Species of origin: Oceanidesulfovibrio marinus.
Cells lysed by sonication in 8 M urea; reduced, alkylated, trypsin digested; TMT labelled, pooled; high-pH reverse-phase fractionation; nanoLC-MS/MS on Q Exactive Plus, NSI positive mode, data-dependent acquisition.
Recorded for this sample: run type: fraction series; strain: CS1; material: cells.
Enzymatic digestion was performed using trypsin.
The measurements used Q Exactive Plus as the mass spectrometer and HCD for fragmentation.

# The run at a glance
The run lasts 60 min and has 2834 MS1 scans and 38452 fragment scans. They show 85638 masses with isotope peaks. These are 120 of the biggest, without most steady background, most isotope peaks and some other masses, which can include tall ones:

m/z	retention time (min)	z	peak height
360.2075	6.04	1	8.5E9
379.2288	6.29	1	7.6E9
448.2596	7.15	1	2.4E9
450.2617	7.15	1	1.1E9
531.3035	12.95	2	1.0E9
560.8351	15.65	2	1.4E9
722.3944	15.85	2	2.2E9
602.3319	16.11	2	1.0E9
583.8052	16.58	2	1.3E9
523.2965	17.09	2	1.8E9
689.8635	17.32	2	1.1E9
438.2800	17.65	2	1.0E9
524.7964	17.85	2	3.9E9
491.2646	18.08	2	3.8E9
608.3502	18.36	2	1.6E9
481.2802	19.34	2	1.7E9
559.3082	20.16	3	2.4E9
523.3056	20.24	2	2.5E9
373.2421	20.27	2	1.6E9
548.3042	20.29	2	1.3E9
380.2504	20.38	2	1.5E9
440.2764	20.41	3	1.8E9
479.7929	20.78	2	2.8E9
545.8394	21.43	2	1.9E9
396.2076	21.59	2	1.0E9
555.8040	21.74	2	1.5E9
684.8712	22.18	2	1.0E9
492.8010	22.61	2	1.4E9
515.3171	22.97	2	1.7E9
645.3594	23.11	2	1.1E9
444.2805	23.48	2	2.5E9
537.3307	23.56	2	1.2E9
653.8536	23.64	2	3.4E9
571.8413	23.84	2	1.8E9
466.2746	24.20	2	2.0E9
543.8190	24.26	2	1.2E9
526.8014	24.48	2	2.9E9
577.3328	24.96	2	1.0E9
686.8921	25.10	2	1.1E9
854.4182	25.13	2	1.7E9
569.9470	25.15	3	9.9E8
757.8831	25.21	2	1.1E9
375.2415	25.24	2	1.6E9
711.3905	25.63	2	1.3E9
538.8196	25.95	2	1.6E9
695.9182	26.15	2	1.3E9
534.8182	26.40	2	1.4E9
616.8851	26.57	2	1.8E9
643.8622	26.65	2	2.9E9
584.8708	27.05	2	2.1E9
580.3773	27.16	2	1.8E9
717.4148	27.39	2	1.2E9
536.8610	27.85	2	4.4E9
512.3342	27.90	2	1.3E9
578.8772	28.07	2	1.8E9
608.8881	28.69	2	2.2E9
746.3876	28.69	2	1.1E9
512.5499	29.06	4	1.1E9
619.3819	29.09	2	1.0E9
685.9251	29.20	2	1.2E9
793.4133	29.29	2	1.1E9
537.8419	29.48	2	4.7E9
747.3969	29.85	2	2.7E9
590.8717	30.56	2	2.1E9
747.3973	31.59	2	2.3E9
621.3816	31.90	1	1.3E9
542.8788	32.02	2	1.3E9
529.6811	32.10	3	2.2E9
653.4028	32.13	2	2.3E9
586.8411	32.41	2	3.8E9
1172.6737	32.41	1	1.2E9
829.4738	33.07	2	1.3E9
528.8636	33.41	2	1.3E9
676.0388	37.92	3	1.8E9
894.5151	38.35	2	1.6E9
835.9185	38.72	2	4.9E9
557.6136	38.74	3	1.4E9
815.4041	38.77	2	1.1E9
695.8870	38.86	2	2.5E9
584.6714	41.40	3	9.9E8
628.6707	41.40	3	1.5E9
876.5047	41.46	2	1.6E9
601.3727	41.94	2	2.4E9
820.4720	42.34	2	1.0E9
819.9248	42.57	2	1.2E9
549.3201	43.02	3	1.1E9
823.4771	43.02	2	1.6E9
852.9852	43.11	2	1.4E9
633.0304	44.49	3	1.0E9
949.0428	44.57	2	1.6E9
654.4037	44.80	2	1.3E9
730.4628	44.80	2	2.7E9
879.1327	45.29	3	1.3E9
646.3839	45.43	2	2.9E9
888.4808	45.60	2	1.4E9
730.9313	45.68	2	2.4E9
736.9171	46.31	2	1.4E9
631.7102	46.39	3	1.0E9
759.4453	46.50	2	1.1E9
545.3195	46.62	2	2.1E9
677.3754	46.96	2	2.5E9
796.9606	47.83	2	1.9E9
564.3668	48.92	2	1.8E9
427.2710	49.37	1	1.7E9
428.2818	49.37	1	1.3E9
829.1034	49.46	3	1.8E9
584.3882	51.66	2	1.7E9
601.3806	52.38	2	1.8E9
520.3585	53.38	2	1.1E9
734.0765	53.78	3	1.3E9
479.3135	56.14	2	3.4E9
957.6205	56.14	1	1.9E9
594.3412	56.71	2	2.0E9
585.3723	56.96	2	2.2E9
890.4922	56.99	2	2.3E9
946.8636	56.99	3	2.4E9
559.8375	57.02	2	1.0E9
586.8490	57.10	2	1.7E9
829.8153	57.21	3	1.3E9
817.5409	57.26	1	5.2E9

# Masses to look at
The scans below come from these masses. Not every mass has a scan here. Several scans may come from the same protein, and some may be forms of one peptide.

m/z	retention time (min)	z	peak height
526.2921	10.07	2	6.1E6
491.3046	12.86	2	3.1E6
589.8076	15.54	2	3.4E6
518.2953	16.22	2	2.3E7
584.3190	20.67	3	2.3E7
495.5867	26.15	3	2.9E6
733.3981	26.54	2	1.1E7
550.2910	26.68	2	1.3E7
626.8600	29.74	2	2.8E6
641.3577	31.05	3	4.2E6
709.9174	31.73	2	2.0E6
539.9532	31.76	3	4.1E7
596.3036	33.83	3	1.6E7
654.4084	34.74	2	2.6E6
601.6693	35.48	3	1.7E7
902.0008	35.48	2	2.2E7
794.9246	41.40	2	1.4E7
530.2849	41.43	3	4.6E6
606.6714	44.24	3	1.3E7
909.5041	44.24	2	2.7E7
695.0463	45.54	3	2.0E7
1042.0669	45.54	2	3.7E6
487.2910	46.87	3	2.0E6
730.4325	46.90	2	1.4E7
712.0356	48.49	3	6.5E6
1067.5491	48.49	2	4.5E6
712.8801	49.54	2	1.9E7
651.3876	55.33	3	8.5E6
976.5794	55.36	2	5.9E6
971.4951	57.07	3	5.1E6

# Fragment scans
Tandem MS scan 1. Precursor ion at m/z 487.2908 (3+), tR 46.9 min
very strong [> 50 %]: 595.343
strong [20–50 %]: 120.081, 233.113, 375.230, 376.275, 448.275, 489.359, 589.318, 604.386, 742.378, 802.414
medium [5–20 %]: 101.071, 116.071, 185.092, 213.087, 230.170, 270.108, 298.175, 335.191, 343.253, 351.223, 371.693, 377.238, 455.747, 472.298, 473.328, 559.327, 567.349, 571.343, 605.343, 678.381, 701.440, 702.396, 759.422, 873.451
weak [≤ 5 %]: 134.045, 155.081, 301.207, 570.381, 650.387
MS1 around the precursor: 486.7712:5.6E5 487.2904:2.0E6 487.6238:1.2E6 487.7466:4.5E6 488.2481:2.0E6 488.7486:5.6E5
Ions assigned:
y1 +K[TMT6plex]: 376.275
y2 +L: 489.359
y3 +D: 604.386
y4 +P: 701.440
y4²⁺: 351.223
b1 +[TMT6plex]-F: 377.238
b3 +PD: 589.318
b4 +L: 702.396
b5 +G: 759.422
internal GPD: 270.108
imm F: 120.081
whole tag: 230.170
Peptide candidates:
#1 [TMT6plex]-FPDLGPDLK[TMT6plex] (prob. 0.99)
Source protein: FAD-binding oxidoreductase (E8L03_03070, A0ABX6NBJ7)

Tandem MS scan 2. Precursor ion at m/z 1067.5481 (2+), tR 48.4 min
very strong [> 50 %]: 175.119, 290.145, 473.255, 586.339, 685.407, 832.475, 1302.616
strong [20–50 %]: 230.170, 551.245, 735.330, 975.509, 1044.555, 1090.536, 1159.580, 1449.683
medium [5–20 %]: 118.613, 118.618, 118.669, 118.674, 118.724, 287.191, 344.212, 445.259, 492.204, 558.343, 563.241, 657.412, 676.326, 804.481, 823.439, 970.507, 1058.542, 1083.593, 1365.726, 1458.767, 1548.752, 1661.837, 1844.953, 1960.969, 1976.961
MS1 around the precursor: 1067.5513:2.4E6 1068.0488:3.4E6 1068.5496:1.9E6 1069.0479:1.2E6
Ions assigned:
y1 +R: 175.119
y2 +D: 290.145
y4 +SD: 492.204
y5 +A: 563.241
y6 +I: 676.326
y9 +SLV: 975.509
y10 +D: 1090.536
y12 +PD: 1302.616
y13 +F: 1449.683
y14 +V: 1548.752
y15 +L: 1661.837
b1 +[TMT6plex]-G: 287.191
b2 +G: 344.212
b3 +E: 473.255
b4 +L: 586.339
b5 +V: 685.407
b6 +F: 832.475
b8 +PD: 1044.555
b9 +D: 1159.580
b12 +SLV: 1458.767
b16: 1844.953
a3: 445.259
a4: 558.343
a5: 657.412
a6: 804.481
precursor-H2O²⁺: 1058.542
whole tag: 230.170
Peptide candidates:
#1 [TMT6plex]-GGELVFPDDSLVIASDDR (prob. 0.99)
Source protein: Trk system potassium uptake protein TrkA (E8L03_00210, A0ABX6NCG1)

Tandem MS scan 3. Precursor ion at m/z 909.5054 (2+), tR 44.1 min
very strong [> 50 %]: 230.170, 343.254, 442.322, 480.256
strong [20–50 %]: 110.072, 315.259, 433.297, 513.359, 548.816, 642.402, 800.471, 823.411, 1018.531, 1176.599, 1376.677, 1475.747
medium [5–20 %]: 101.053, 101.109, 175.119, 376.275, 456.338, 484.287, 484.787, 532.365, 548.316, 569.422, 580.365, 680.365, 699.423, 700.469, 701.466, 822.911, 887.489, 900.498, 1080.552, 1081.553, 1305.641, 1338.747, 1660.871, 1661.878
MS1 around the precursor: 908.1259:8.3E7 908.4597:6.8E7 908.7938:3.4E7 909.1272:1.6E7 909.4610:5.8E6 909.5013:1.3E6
Ions assigned:
y1 +R: 175.119
y4 +TFG: 480.256
y10: 1018.531
y12 +GT: 1176.599
y13 +E: 1305.641
y14 +A: 1376.677
y15 +V: 1475.747
b1 +[TMT6plex]-I: 343.254
b2 +V: 442.322
b3 +A: 513.359
b4 +E: 642.402
b5 +G: 699.423
b6 +T: 800.471
b12: 1338.747
a1: 315.259
precursor-H2O²⁺: 900.498
whole tag: 230.170
Peptide candidates:
#1 [TMT6plex]-IVAEGTPGGLVDTFGR (prob. 0.99)
Source protein: ABC transporter ATP-binding protein (E8L03_16250, A0ABX6NIG4)

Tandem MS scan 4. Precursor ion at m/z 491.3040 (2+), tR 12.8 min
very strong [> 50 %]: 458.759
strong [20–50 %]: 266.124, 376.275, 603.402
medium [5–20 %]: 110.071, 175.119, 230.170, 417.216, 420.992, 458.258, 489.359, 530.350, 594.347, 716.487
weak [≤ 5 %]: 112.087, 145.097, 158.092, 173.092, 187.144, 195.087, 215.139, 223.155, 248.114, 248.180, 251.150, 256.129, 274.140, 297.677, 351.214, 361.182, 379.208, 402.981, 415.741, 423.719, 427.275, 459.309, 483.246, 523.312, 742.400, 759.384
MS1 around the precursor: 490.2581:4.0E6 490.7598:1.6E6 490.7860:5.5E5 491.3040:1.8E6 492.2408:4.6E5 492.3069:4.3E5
Ions assigned:
y1 +K[TMT6plex]: 376.275
y2 +L: 489.359
y3 +N: 603.402
y4 +I: 716.487
y5²⁺ +H: 427.275
b3 +AGH: 266.124
b4 +I: 379.208
b3-H2O: 248.114
a4: 351.214
imm H: 110.071
whole tag: 230.170
Peptide candidates:
#1 AGHINLK[TMT6plex] (prob. 0.90)
Source protein: Methyltransferase domain-containing protein (E8L03_01240, A0ABX6NC21)

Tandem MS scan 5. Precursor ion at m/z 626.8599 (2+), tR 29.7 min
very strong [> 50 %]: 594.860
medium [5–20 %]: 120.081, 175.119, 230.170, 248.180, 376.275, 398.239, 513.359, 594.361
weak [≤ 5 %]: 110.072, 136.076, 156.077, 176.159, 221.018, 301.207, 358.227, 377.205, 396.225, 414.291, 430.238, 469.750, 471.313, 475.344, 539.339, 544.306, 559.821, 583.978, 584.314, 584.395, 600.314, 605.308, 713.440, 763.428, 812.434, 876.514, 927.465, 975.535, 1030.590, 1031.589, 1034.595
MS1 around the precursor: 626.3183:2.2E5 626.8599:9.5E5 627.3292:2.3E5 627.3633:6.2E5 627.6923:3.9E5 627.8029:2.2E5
Ions assigned:
y1 +K[TMT6plex]: 376.275
y5: 763.428
y6 +L: 876.514
b1 +[TMT6plex]-M[Oxidation]: 377.205
precursor-CH4SO²⁺: 594.860
whole tag: 230.170
Peptide candidates:
#1 [TMT6plex]-M[Oxidation]LGSGWK[TMT6plex] (prob. 0.90)
Source protein: Trk system potassium uptake protein TrkA (E8L03_00210, A0ABX6NCG1)

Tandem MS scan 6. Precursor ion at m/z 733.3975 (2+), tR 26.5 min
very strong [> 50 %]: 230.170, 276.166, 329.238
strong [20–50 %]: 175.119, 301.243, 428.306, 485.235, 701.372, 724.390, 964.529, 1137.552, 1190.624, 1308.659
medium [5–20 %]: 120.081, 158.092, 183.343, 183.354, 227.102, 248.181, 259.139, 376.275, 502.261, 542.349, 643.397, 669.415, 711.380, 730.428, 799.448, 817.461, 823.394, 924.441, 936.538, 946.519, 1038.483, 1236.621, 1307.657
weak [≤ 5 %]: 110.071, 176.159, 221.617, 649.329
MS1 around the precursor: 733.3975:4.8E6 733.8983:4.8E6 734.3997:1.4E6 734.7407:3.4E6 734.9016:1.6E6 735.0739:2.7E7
Ions assigned:
y1 +R: 175.119
y2 +T: 276.166
y4 +PE: 502.261
y5 +F: 649.329
y7 +SS: 823.394
y8 +T: 924.441
y9 +N: 1038.483
y10 +V: 1137.552
b1 +[TMT6plex]-V: 329.238
b2 +V: 428.306
b3 +N: 542.349
b4 +T: 643.397
b5 +S: 730.428
b6 +S: 817.461
b7 +F: 964.529
b9 +PE: 1190.624
y1-NH3: 158.092
y2-NH3: 259.139
y4-NH3: 485.235
b6-H2O: 799.448
b7-H2O: 946.519
a1: 301.243
a7: 936.538
precursor-H2O²⁺: 724.390
internal PE: 227.102
imm F: 120.081
whole tag: 230.170
Peptide candidates:
#1 [TMT6plex]-VVNTSSFPETR (prob. 0.99)
Source protein: Methyltransferase domain-containing protein (E8L03_01240, A0ABX6NC21)

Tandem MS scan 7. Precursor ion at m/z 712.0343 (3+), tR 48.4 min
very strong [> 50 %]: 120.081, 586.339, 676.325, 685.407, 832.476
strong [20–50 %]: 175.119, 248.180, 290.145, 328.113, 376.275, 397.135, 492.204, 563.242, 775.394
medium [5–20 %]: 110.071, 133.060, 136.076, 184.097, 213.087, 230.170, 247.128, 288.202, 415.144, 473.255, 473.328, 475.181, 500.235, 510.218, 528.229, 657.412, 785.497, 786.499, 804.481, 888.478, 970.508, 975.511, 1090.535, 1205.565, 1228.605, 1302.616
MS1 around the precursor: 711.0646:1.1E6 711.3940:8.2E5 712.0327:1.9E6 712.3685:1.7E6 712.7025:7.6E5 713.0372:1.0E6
The same neutral mass as scan 2, at another charge and at about the same time. Shared peaks include scan 2's y1, y2, y4, y5, y6, y9, y10 and y12.
Ions assigned:
y1 +R: 175.119
y2 +D: 290.145
y4 +SD: 492.204
y5 +A: 563.242
y6 +I: 676.325
y7 +V: 775.394
y8 +L: 888.478
y9 +S: 975.511
y10 +D: 1090.535
y11 +D: 1205.565
y12 +P: 1302.616
b3 +[TMT6plex]-GGE: 473.255
b4 +L: 586.339
b5 +V: 685.407
b6 +F: 832.476
y4-NH3: 475.181
b10-H2O: 1228.605
a5: 657.412
a6: 804.481
internal PD: 213.087
internal PDD: 328.113
internal PDDS: 415.144
internal PDDSL: 528.229
imm F: 120.081
whole tag: 230.170
Peptide candidates:
#1 [TMT6plex]-GGELVFPDDSLVIASDDR (prob. 0.99)
Source protein: Trk system potassium uptake protein TrkA (E8L03_00210, A0ABX6NCG1)

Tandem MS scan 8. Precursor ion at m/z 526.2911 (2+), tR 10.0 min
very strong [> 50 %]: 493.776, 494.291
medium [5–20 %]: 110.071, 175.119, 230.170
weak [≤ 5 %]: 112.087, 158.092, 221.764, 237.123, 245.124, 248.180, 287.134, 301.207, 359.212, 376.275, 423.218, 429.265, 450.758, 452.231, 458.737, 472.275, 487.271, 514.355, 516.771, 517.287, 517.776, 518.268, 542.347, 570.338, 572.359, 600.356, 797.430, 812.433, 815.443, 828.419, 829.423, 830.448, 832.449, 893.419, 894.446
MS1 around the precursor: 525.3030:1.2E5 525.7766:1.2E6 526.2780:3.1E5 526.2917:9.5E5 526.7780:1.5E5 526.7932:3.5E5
Ions assigned:
y1 +R: 175.119
b1 +[TMT6plex]-A: 301.207
b2 +Q: 429.265
b3 +I: 542.347
y1-NH3: 158.092
y2-NH3: 245.124
a3: 514.355
precursor-CH4SO²⁺: 494.291
precursor-H2O²⁺: 517.287
precursor-NH3²⁺: 517.776
imm R-NH3: 112.087
whole tag: 230.170
Peptide candidates:
#1 [TMT6plex]-AQIM[Oxidation]TSR (prob. 0.65)
#2 [TMT6plex]-AQLM[Oxidation]TSR (prob. 0.25)
Source protein: Sigma-54-dependent Fis family transcriptional regulator (DQK91_10480, A0A6P1ZGY1)

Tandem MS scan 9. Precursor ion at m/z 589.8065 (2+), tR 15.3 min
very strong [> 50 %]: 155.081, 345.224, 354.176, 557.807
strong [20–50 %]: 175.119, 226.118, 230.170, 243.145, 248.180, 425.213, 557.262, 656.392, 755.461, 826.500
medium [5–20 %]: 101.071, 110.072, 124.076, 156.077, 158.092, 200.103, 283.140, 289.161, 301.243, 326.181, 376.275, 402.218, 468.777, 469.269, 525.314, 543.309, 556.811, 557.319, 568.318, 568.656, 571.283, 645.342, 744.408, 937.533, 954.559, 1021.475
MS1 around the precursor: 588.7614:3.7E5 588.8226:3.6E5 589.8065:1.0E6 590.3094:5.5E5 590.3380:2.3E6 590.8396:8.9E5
Ions assigned:
y1 +R: 175.119
b2 +[TMT6plex]-GD: 402.218
b5 +TAA: 645.342
b6 +V: 744.408
y1-NH3: 158.092
whole tag: 230.170
Peptide candidates:
#1 [TMT6plex]-GDTAAVMER (prob. 0.90)
Source protein: ABC transporter ATP-binding protein (E8L03_16250, A0ABX6NIG4)

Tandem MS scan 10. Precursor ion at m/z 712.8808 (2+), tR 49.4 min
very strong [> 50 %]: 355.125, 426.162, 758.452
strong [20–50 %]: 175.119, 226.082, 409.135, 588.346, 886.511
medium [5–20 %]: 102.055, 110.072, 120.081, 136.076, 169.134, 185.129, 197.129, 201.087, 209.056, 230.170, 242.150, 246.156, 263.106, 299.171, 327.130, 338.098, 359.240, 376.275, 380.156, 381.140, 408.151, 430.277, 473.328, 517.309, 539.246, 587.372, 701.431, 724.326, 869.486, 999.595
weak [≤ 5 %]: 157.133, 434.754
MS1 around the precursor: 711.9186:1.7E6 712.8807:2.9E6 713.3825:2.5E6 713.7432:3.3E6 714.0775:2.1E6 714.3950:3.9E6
Ions assigned: no ion series assigned
Peptide candidates: no peptide assigned

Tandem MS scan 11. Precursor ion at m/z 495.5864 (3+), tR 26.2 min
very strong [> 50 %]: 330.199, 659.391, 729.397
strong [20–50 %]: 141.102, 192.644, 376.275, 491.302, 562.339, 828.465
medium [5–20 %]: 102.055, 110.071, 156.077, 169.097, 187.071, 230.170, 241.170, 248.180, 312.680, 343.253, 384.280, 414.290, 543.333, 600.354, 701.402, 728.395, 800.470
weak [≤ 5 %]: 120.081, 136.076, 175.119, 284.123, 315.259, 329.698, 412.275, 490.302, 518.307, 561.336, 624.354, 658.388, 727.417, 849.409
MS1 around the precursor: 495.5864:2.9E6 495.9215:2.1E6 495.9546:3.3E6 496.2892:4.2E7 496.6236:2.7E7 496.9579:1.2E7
Ions assigned: no ion series assigned
Peptide candidates: no confident match
Several fragments fit a peptide of similar m/z: [TMT6plex]-IAEGEVPADK[TMT6plex], 3+, precursor 496.29. Ions: y1 376.275, b2 414.290, y2 491.302, b3 543.333, y3 562.339, b4 600.354, y4 659.391, b5 729.397, b6 828.465

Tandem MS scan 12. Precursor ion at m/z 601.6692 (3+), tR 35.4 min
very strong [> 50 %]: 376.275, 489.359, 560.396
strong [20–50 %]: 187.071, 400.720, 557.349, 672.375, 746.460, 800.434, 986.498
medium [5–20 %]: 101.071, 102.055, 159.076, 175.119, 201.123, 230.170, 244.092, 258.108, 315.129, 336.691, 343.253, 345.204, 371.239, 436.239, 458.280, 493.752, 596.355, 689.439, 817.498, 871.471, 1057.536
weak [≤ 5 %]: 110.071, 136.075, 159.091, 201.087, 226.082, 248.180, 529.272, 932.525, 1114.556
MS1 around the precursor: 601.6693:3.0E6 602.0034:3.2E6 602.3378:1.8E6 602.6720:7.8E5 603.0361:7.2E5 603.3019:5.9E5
Ions assigned:
y1 +K[TMT6plex]: 376.275
y2 +L: 489.359
y3 +A: 560.396
y4 +E: 689.439
y5 +G: 746.460
y6 +A: 817.498
y7 +D: 932.525
b1 +[TMT6plex]-L: 343.253
b2 +D: 458.280
b3 +V: 557.349
b4 +D: 672.375
b5 +Q: 800.434
b6 +A: 871.471
b7 +D: 986.498
b8 +A: 1057.536
b9 +G: 1114.556
internal AD-CO: 159.076
internal AD: 187.071
internal EA: 201.087
internal DQ: 244.092
internal ADA: 258.108
internal DQA: 315.129
imm Q: 101.071
imm E: 102.055
whole tag: 230.170
Peptide candidates:
#1 [TMT6plex]-LDVDQADAGEALK[TMT6plex] (prob. 0.99)
Source protein: ABC transporter ATP-binding protein (E8L03_16250, A0ABX6NIG4)

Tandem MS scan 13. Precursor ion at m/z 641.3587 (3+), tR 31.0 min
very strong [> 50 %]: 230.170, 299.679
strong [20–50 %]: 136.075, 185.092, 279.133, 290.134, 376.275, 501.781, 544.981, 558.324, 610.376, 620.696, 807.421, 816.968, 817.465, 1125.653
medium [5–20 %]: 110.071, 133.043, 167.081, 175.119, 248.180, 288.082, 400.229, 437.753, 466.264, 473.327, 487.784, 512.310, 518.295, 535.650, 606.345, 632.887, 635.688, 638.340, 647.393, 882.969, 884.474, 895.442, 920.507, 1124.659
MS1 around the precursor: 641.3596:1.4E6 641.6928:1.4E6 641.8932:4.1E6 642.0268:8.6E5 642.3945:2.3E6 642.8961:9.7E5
Ions assigned:
y3 +PSS: 290.134
y4 +K[TMT6plex]: 647.393
y5 +C[Carbamidomethyl]: 807.421
y6 +L: 920.507
b3²⁺ +[TMT6plex]-RPD: 299.679
b5²⁺ +LY: 437.753
b6²⁺ +G: 466.264
b7²⁺ +A: 501.781
b8²⁺ +L: 558.324
b9²⁺ +C[Carbamidomethyl]: 638.340
b10²⁺ +K[TMT6plex]: 816.968
imm C(cam): 133.043
imm Y: 136.075
whole tag: 230.170
b10²⁺ M+1: 817.465
Peptide candidates:
#1 [TMT6plex]-RPDLYGALC[Carbamidomethyl]K[TMT6plex]PSS (prob. 0.99)
Source protein: N-carbamoylputrescine amidase (aguB, A0ABX6NCQ8)

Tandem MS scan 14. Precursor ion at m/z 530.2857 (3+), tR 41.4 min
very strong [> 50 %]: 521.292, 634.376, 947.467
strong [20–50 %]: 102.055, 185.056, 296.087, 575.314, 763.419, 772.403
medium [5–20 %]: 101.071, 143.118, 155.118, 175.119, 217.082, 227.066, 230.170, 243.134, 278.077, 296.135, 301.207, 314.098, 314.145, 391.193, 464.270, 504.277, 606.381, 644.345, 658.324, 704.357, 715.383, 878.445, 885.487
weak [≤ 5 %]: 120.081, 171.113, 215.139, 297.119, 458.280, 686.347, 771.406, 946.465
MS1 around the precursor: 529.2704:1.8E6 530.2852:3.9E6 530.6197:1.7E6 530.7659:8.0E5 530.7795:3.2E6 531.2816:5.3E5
Ions assigned:
y1 +R: 175.119
y3 +TD: 391.193
y4 +L: 504.277
y5 +A: 575.314
y6 +E: 704.357
b2 +[TMT6plex]-ID: 458.280
b4 +AD: 644.345
b5 +A: 715.383
b6 +G: 772.403
b7 +L: 885.487
y6-H2O: 686.347
imm E: 102.055
whole tag: 230.170
Peptide candidates:
#1 [TMT6plex]-IDADAGLEALTDR (prob. 0.99)
Source protein: FAD-binding oxidoreductase (E8L03_03070, A0ABX6NBJ7)

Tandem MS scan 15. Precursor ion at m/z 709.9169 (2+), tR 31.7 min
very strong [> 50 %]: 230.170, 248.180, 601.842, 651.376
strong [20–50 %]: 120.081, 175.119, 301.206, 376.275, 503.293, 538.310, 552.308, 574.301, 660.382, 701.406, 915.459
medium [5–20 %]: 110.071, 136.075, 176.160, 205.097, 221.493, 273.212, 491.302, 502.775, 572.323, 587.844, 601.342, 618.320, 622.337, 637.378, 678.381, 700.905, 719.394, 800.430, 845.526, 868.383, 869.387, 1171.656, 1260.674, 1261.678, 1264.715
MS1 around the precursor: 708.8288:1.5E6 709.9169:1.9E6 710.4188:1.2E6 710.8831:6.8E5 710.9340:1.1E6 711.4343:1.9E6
Ions assigned: no ion series assigned
Peptide candidates: none found
Several fragments fit a peptide of similar m/z: [TMT6plex]-AAEAIDDLASGR, 2+, precursor 709.38. Ions: y1 175.119, y5 503.293, b4 572.323, y6 618.320, b6 800.430, b7 915.459

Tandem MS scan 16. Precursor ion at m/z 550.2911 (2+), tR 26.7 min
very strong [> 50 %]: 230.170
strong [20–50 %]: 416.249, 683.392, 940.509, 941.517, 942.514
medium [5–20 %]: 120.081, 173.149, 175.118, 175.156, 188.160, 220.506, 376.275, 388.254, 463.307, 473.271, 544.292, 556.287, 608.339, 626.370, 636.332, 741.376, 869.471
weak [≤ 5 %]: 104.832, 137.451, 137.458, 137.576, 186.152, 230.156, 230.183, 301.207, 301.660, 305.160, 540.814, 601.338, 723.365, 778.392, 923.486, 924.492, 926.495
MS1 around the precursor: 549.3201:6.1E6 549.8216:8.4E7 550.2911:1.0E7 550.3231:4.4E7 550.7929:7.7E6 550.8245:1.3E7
Ions assigned:
y1 +R: 175.118
y4 +FSF: 556.287
b1 +[TMT6plex]-A: 301.207
b3 +QD: 544.292
b5 +FS: 778.392
y2-NH3: 305.160
imm F: 120.081
whole tag: 230.170
Peptide candidates:
#1 [TMT6plex]-AQDFSFR (prob. 0.90)
Source protein: Adenosylcobinamide kinase (E8L03_15530, A0ABX6NJF1)

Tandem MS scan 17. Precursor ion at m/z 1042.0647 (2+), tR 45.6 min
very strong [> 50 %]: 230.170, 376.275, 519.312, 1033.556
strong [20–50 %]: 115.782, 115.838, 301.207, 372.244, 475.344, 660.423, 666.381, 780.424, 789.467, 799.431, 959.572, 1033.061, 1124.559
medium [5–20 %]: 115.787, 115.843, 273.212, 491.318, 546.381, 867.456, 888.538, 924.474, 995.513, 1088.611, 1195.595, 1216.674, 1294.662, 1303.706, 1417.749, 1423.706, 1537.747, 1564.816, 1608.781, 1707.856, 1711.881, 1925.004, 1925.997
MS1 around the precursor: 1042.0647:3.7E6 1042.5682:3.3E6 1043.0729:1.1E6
Ions assigned:
y1 +K[TMT6plex]: 376.275
y2 +V: 475.344
y3 +A: 546.381
y4 +N: 660.423
y5 +E: 789.467
y6 +V: 888.538
y7 +A: 959.572
y8 +E: 1088.611
y10 +GA: 1216.674
y11 +S: 1303.706
y12 +N: 1417.749
y13 +F: 1564.816
y14 +F: 1711.881
b1 +[TMT6plex]-A: 301.207
b2 +A: 372.244
b3 +F: 519.312
b4 +F: 666.381
b5 +N: 780.424
b6 +S: 867.456
b7 +G: 924.474
b8 +A: 995.513
b9 +E: 1124.559
b10 +A: 1195.595
b11 +V: 1294.662
b12 +E: 1423.706
b13 +N: 1537.747
b14 +A: 1608.781
b15 +V: 1707.856
a1: 273.212
a3: 491.318
precursor-H2O²⁺: 1033.061
precursor-NH3²⁺: 1033.556
whole tag: 230.170
Peptide candidates:
#1 [TMT6plex]-AAFFNSGAEAVENAVK[TMT6plex] (prob. 0.99)
Source protein: 4-aminobutyrate--2-oxoglutarate transaminase (gabT, A0A6P1ZDB3)

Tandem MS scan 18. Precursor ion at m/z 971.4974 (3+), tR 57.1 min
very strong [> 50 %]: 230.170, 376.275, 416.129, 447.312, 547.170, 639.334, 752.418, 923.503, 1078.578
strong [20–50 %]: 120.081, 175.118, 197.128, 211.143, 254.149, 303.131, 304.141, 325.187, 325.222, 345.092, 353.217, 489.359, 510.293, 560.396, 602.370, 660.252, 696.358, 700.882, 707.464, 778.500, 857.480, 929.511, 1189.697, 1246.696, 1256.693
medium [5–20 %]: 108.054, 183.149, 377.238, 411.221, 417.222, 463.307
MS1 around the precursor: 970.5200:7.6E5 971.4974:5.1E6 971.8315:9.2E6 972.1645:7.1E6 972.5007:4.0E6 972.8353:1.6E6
Ions assigned: no ion series assigned
Peptide candidates: unidentified

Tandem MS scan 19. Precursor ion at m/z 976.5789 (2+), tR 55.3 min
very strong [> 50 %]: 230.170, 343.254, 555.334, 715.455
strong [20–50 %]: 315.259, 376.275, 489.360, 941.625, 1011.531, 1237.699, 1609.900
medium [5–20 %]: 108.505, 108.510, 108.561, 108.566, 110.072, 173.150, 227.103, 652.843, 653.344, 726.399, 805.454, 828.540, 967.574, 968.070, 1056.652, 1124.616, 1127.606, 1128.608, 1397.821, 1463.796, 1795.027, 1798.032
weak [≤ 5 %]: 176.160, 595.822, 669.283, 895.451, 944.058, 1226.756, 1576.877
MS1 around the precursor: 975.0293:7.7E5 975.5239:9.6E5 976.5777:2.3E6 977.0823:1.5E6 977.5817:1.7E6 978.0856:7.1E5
Ions assigned:
y1 +K[TMT6plex]: 376.275
y2 +I: 489.360
y4 +PE: 715.455
y5 +L: 828.540
y6 +L: 941.625
y7 +D: 1056.652
y9 +GL: 1226.756
y11 +GN: 1397.821
y13 +PD: 1609.900
y13²⁺: 805.454
b1 +[TMT6plex]-L: 343.254
b3 +PD: 555.334
b5 +GN: 726.399
b8 +GLD: 1011.531
b9 +L: 1124.616
b10 +L: 1237.699
b12 +PE: 1463.796
b13 +I: 1576.877
a1: 315.259
precursor-H2O²⁺: 967.574
precursor-NH3²⁺: 968.070
internal PE: 227.103
whole tag: 230.170
Peptide candidates:
#1 [TMT6plex]-LPDGNGLDLLPEIK[TMT6plex] (prob. 0.99)
Source protein: Sigma-54-dependent Fis family transcriptional regulator (DQK91_10480, A0A6P1ZGY1)

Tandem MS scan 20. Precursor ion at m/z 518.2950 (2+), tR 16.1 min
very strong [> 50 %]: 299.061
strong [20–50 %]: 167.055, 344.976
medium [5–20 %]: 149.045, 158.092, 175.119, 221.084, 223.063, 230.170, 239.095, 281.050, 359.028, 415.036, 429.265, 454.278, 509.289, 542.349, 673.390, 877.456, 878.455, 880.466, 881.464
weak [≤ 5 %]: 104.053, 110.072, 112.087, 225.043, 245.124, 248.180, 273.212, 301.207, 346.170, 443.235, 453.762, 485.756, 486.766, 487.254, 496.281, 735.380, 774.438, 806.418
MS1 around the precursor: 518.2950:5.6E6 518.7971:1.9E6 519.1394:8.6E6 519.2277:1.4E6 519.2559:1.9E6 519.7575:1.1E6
Ions assigned:
y1 +R: 175.119
y6: 735.380
b1 +[TMT6plex]-A: 301.207
b2 +Q: 429.265
b3 +I: 542.349
b4 +M: 673.390
b5 +T: 774.438
y1-NH3: 158.092
y2-NH3: 245.124
y3-NH3: 346.170
a1: 273.212
precursor-H2O²⁺: 509.289
imm M: 104.053
imm R-NH3: 112.087
whole tag: 230.170
Peptide candidates:
#1 [TMT6plex]-AQIMTSR (prob. 0.70)
#2 [TMT6plex]-AQLMTSR (prob. 0.25)
Source protein: Sigma-54-dependent Fis family transcriptional regulator (DQK91_10480, A0A6P1ZGY1)

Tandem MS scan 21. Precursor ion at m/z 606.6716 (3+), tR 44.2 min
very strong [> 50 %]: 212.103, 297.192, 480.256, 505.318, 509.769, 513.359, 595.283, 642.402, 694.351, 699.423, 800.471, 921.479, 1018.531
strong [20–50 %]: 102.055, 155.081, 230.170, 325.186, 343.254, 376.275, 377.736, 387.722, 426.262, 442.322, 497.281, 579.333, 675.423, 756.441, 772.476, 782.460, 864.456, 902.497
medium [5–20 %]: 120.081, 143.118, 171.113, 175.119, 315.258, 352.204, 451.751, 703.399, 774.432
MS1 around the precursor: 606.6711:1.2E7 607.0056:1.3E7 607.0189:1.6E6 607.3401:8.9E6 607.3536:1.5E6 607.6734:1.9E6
The same neutral mass as scan 3, at another charge and at about the same time. Shared peaks include that scan's b2, b3, b4, b5, b6, y1, y4 and y10.
Ions assigned:
y1 +R: 175.119
y4 +TFG: 480.256
y5 +D: 595.283
y6 +V: 694.351
y8 +GL: 864.456
y9 +G: 921.479
y10 +P: 1018.531
y10²⁺: 509.769
b1 +[TMT6plex]-I: 343.254
b2 +V: 442.322
b3 +A: 513.359
b4 +E: 642.402
b5 +G: 699.423
b6 +T: 800.471
b6-H2O: 782.460
a1: 315.258
a6: 772.476
internal VA-CO: 143.118
internal PG: 155.081
internal VA: 171.113
internal PGG: 212.103
internal PGGL: 325.186
imm E: 102.055
imm F: 120.081
whole tag: 230.170
Peptide candidates:
#1 [TMT6plex]-IVAEGTPGGLVDTFGR (prob. 0.99)
Source protein: ABC transporter ATP-binding protein (E8L03_16250, A0ABX6NIG4)

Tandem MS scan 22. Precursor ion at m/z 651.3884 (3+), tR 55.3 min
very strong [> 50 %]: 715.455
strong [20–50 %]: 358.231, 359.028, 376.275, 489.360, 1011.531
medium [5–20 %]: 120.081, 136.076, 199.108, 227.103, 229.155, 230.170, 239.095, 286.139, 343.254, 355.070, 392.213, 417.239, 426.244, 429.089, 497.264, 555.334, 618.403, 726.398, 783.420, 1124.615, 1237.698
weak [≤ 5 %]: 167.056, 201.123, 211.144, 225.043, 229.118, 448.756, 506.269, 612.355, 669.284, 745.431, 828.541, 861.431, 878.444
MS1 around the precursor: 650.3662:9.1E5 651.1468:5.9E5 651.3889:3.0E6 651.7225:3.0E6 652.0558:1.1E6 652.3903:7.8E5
Same neutral mass as scan 19, at another charge and at about the same time. Shared peaks include that scan's b5, b8, b9, b10, y1, y2, y4 and y5.
Ions assigned:
y1 +K[TMT6plex]: 376.275
y2 +I: 489.360
y3 +E: 618.403
y4 +P: 715.455
y4²⁺: 358.231
y5 +L: 828.541
b1 +[TMT6plex]-L: 343.254
b3 +PD: 555.334
b4 +G: 612.355
b5 +N: 726.398
b6 +G: 783.420
b8 +LD: 1011.531
b9 +L: 1124.615
b10 +L: 1237.698
internal PE-CO: 199.108
internal LD-CO: 201.123
internal LP: 211.144
internal PE: 227.103
internal LD: 229.118
internal GLD: 286.139
whole tag: 230.170
Peptide candidates:
#1 [TMT6plex]-LPDGNGLDLLPEIK[TMT6plex] (prob. 0.99)
Source protein: Sigma-54-dependent Fis family transcriptional regulator (DQK91_10480, A0A6P1ZGY1)

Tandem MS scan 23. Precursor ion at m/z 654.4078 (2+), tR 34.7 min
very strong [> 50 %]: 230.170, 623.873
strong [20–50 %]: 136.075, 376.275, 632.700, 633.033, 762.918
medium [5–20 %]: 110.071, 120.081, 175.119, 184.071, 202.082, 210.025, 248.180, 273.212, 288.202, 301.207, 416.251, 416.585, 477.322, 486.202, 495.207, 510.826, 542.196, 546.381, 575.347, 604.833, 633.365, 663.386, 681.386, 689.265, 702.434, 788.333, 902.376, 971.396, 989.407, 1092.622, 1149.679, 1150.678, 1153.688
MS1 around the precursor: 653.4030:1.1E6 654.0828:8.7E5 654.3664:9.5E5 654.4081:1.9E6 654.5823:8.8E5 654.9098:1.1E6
Ions assigned:
y1 +K[TMT6plex]: 376.275
y3 +GL: 546.381
b1 +[TMT6plex]-A: 301.207
a1: 273.212
imm Y: 136.075
whole tag: 230.170
Peptide candidates:
#1 [TMT6plex]-AAGGLYGLK[TMT6plex] (prob. 0.20)
#2 [TMT6plex]-AFLEELK[TMT6plex] (prob. 0.10)
#3 something unlisted (prob. 0.70)
Source protein: FAD-binding oxidoreductase (E8L03_03070, A0ABX6NBJ7), if the peptide is right

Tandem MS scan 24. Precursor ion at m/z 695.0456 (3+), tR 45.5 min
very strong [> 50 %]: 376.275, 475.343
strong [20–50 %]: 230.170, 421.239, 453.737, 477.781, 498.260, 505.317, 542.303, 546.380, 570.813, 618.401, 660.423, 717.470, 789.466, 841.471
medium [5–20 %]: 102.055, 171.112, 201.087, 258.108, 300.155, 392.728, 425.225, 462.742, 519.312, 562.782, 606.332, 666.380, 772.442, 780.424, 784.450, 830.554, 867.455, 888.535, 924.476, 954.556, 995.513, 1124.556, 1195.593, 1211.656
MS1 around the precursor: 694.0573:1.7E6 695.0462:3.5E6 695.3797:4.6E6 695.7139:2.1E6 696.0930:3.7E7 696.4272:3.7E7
The same neutral mass as scan 17, in a different charge state and at about the same time. Shared peaks include scan 17's b9, b10, y1, y2, y3, y4, y5 and y6.
Ions assigned:
y1 +K[TMT6plex]: 376.275
y2 +V: 475.343
y3 +A: 546.380
y4 +N: 660.423
y5 +E: 789.466
y6 +V: 888.535
b3 +[TMT6plex]-AAF: 519.312
b4 +F: 666.380
b5 +N: 780.424
b6 +S: 867.455
b7 +G: 924.476
b8 +A: 995.513
b9 +E: 1124.556
b10 +A: 1195.593
y5-NH3: 772.442
internal GAE: 258.108
internal EAV: 300.155
imm E: 102.055
whole tag: 230.170
Peptide candidates:
#1 [TMT6plex]-AAFFNSGAEAVENAVK[TMT6plex] (prob. 0.99)
Source protein: 4-aminobutyrate--2-oxoglutarate transaminase (gabT, A0A6P1ZDB3)

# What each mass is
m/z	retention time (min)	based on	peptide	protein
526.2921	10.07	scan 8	[TMT6plex]-AQIM[Oxidation]TSR (I or L uncertain)	Sigma-54-dependent Fis family transcriptional regulator (A0A6P1ZGY1)
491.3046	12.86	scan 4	AGHINLK[TMT6plex]	Methyltransferase domain-containing protein (A0ABX6NC21)
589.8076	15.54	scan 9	[TMT6plex]-GDTAAVMER	ABC transporter ATP-binding protein (A0ABX6NIG4)
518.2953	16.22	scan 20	[TMT6plex]-AQIMTSR (I or L uncertain)	Sigma-54-dependent Fis family transcriptional regulator (A0A6P1ZGY1)
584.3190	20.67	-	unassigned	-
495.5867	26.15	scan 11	unassigned	-
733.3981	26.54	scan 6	[TMT6plex]-VVNTSSFPETR	Methyltransferase domain-containing protein (A0ABX6NC21)
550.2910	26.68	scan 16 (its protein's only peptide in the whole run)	[TMT6plex]-AQDFSFR	Adenosylcobinamide kinase (A0ABX6NJF1) (rests on one peptide)
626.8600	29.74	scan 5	[TMT6plex]-M[Oxidation]LGSGWK[TMT6plex]	Trk system potassium uptake protein TrkA (A0ABX6NCG1)
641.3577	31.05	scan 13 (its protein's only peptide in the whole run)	[TMT6plex]-RPDLYGALC[Carbamidomethyl]K[TMT6plex]PSS	aguB (rests on one peptide)
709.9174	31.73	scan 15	unassigned	-
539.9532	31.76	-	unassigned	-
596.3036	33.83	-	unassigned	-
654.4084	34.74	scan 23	[TMT6plex]-AAGGLYGLK[TMT6plex] (only a guess)	FAD-binding oxidoreductase (A0ABX6NBJ7), if the peptide is right
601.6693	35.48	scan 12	[TMT6plex]-LDVDQADAGEALK[TMT6plex]	ABC transporter ATP-binding protein (A0ABX6NIG4)
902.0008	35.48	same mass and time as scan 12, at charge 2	[TMT6plex]-LDVDQADAGEALK[TMT6plex]	ABC transporter ATP-binding protein (A0ABX6NIG4)
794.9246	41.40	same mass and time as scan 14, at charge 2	[TMT6plex]-IDADAGLEALTDR	FAD-binding oxidoreductase (A0ABX6NBJ7)
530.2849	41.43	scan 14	[TMT6plex]-IDADAGLEALTDR	FAD-binding oxidoreductase (A0ABX6NBJ7)
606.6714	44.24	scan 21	[TMT6plex]-IVAEGTPGGLVDTFGR	ABC transporter ATP-binding protein (A0ABX6NIG4)
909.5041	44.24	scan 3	[TMT6plex]-IVAEGTPGGLVDTFGR	ABC transporter ATP-binding protein (A0ABX6NIG4)
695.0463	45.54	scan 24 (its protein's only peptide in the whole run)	[TMT6plex]-AAFFNSGAEAVENAVK[TMT6plex]	gabT (rests on one peptide)
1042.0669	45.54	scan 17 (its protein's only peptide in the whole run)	[TMT6plex]-AAFFNSGAEAVENAVK[TMT6plex]	gabT (rests on one peptide)
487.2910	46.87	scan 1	[TMT6plex]-FPDLGPDLK[TMT6plex]	FAD-binding oxidoreductase (A0ABX6NBJ7)
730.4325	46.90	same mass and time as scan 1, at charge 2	[TMT6plex]-FPDLGPDLK[TMT6plex]	FAD-binding oxidoreductase (A0ABX6NBJ7)
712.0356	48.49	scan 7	[TMT6plex]-GGELVFPDDSLVIASDDR	Trk system potassium uptake protein TrkA (A0ABX6NCG1)
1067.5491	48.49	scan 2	[TMT6plex]-GGELVFPDDSLVIASDDR	Trk system potassium uptake protein TrkA (A0ABX6NCG1)
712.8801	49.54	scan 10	unassigned	-
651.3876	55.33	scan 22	[TMT6plex]-LPDGNGLDLLPEIK[TMT6plex]	Sigma-54-dependent Fis family transcriptional regulator (A0A6P1ZGY1)
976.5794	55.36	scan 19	[TMT6plex]-LPDGNGLDLLPEIK[TMT6plex]	Sigma-54-dependent Fis family transcriptional regulator (A0A6P1ZGY1)
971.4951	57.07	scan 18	unassigned	-

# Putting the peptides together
- Scans 1 and 14: 2 peptides of FAD-binding oxidoreductase (E8L03_03070, A0ABX6NBJ7). These scans cover residues 182-190 and 222-234 of its 521 residues. Scan 23 may belong here too.
- Scans 2, 5 and 7: 2 peptides of Trk system potassium uptake protein TrkA (E8L03_00210, A0ABX6NCG1). These scans cover residues 36-42 and 197-214 of its 490 residues.
- Scans 3, 9, 12 and 21: 3 peptides of ABC transporter ATP-binding protein (E8L03_16250, A0ABX6NIG4). These scans cover residues 109-117, 207-222 and 230-242 of its 330 residues.
- Scans 4 and 6: 2 peptides of Methyltransferase domain-containing protein (E8L03_01240, A0ABX6NC21). These scans cover residues 153-163 and 340-346 of its 391 residues.
- Scans 8, 19, 20 and 22: 2 peptides of Sigma-54-dependent Fis family transcriptional regulator (DQK91_10480, A0A6P1ZGY1). These scans cover residues 55-68 and 390-396 of its 479 residues.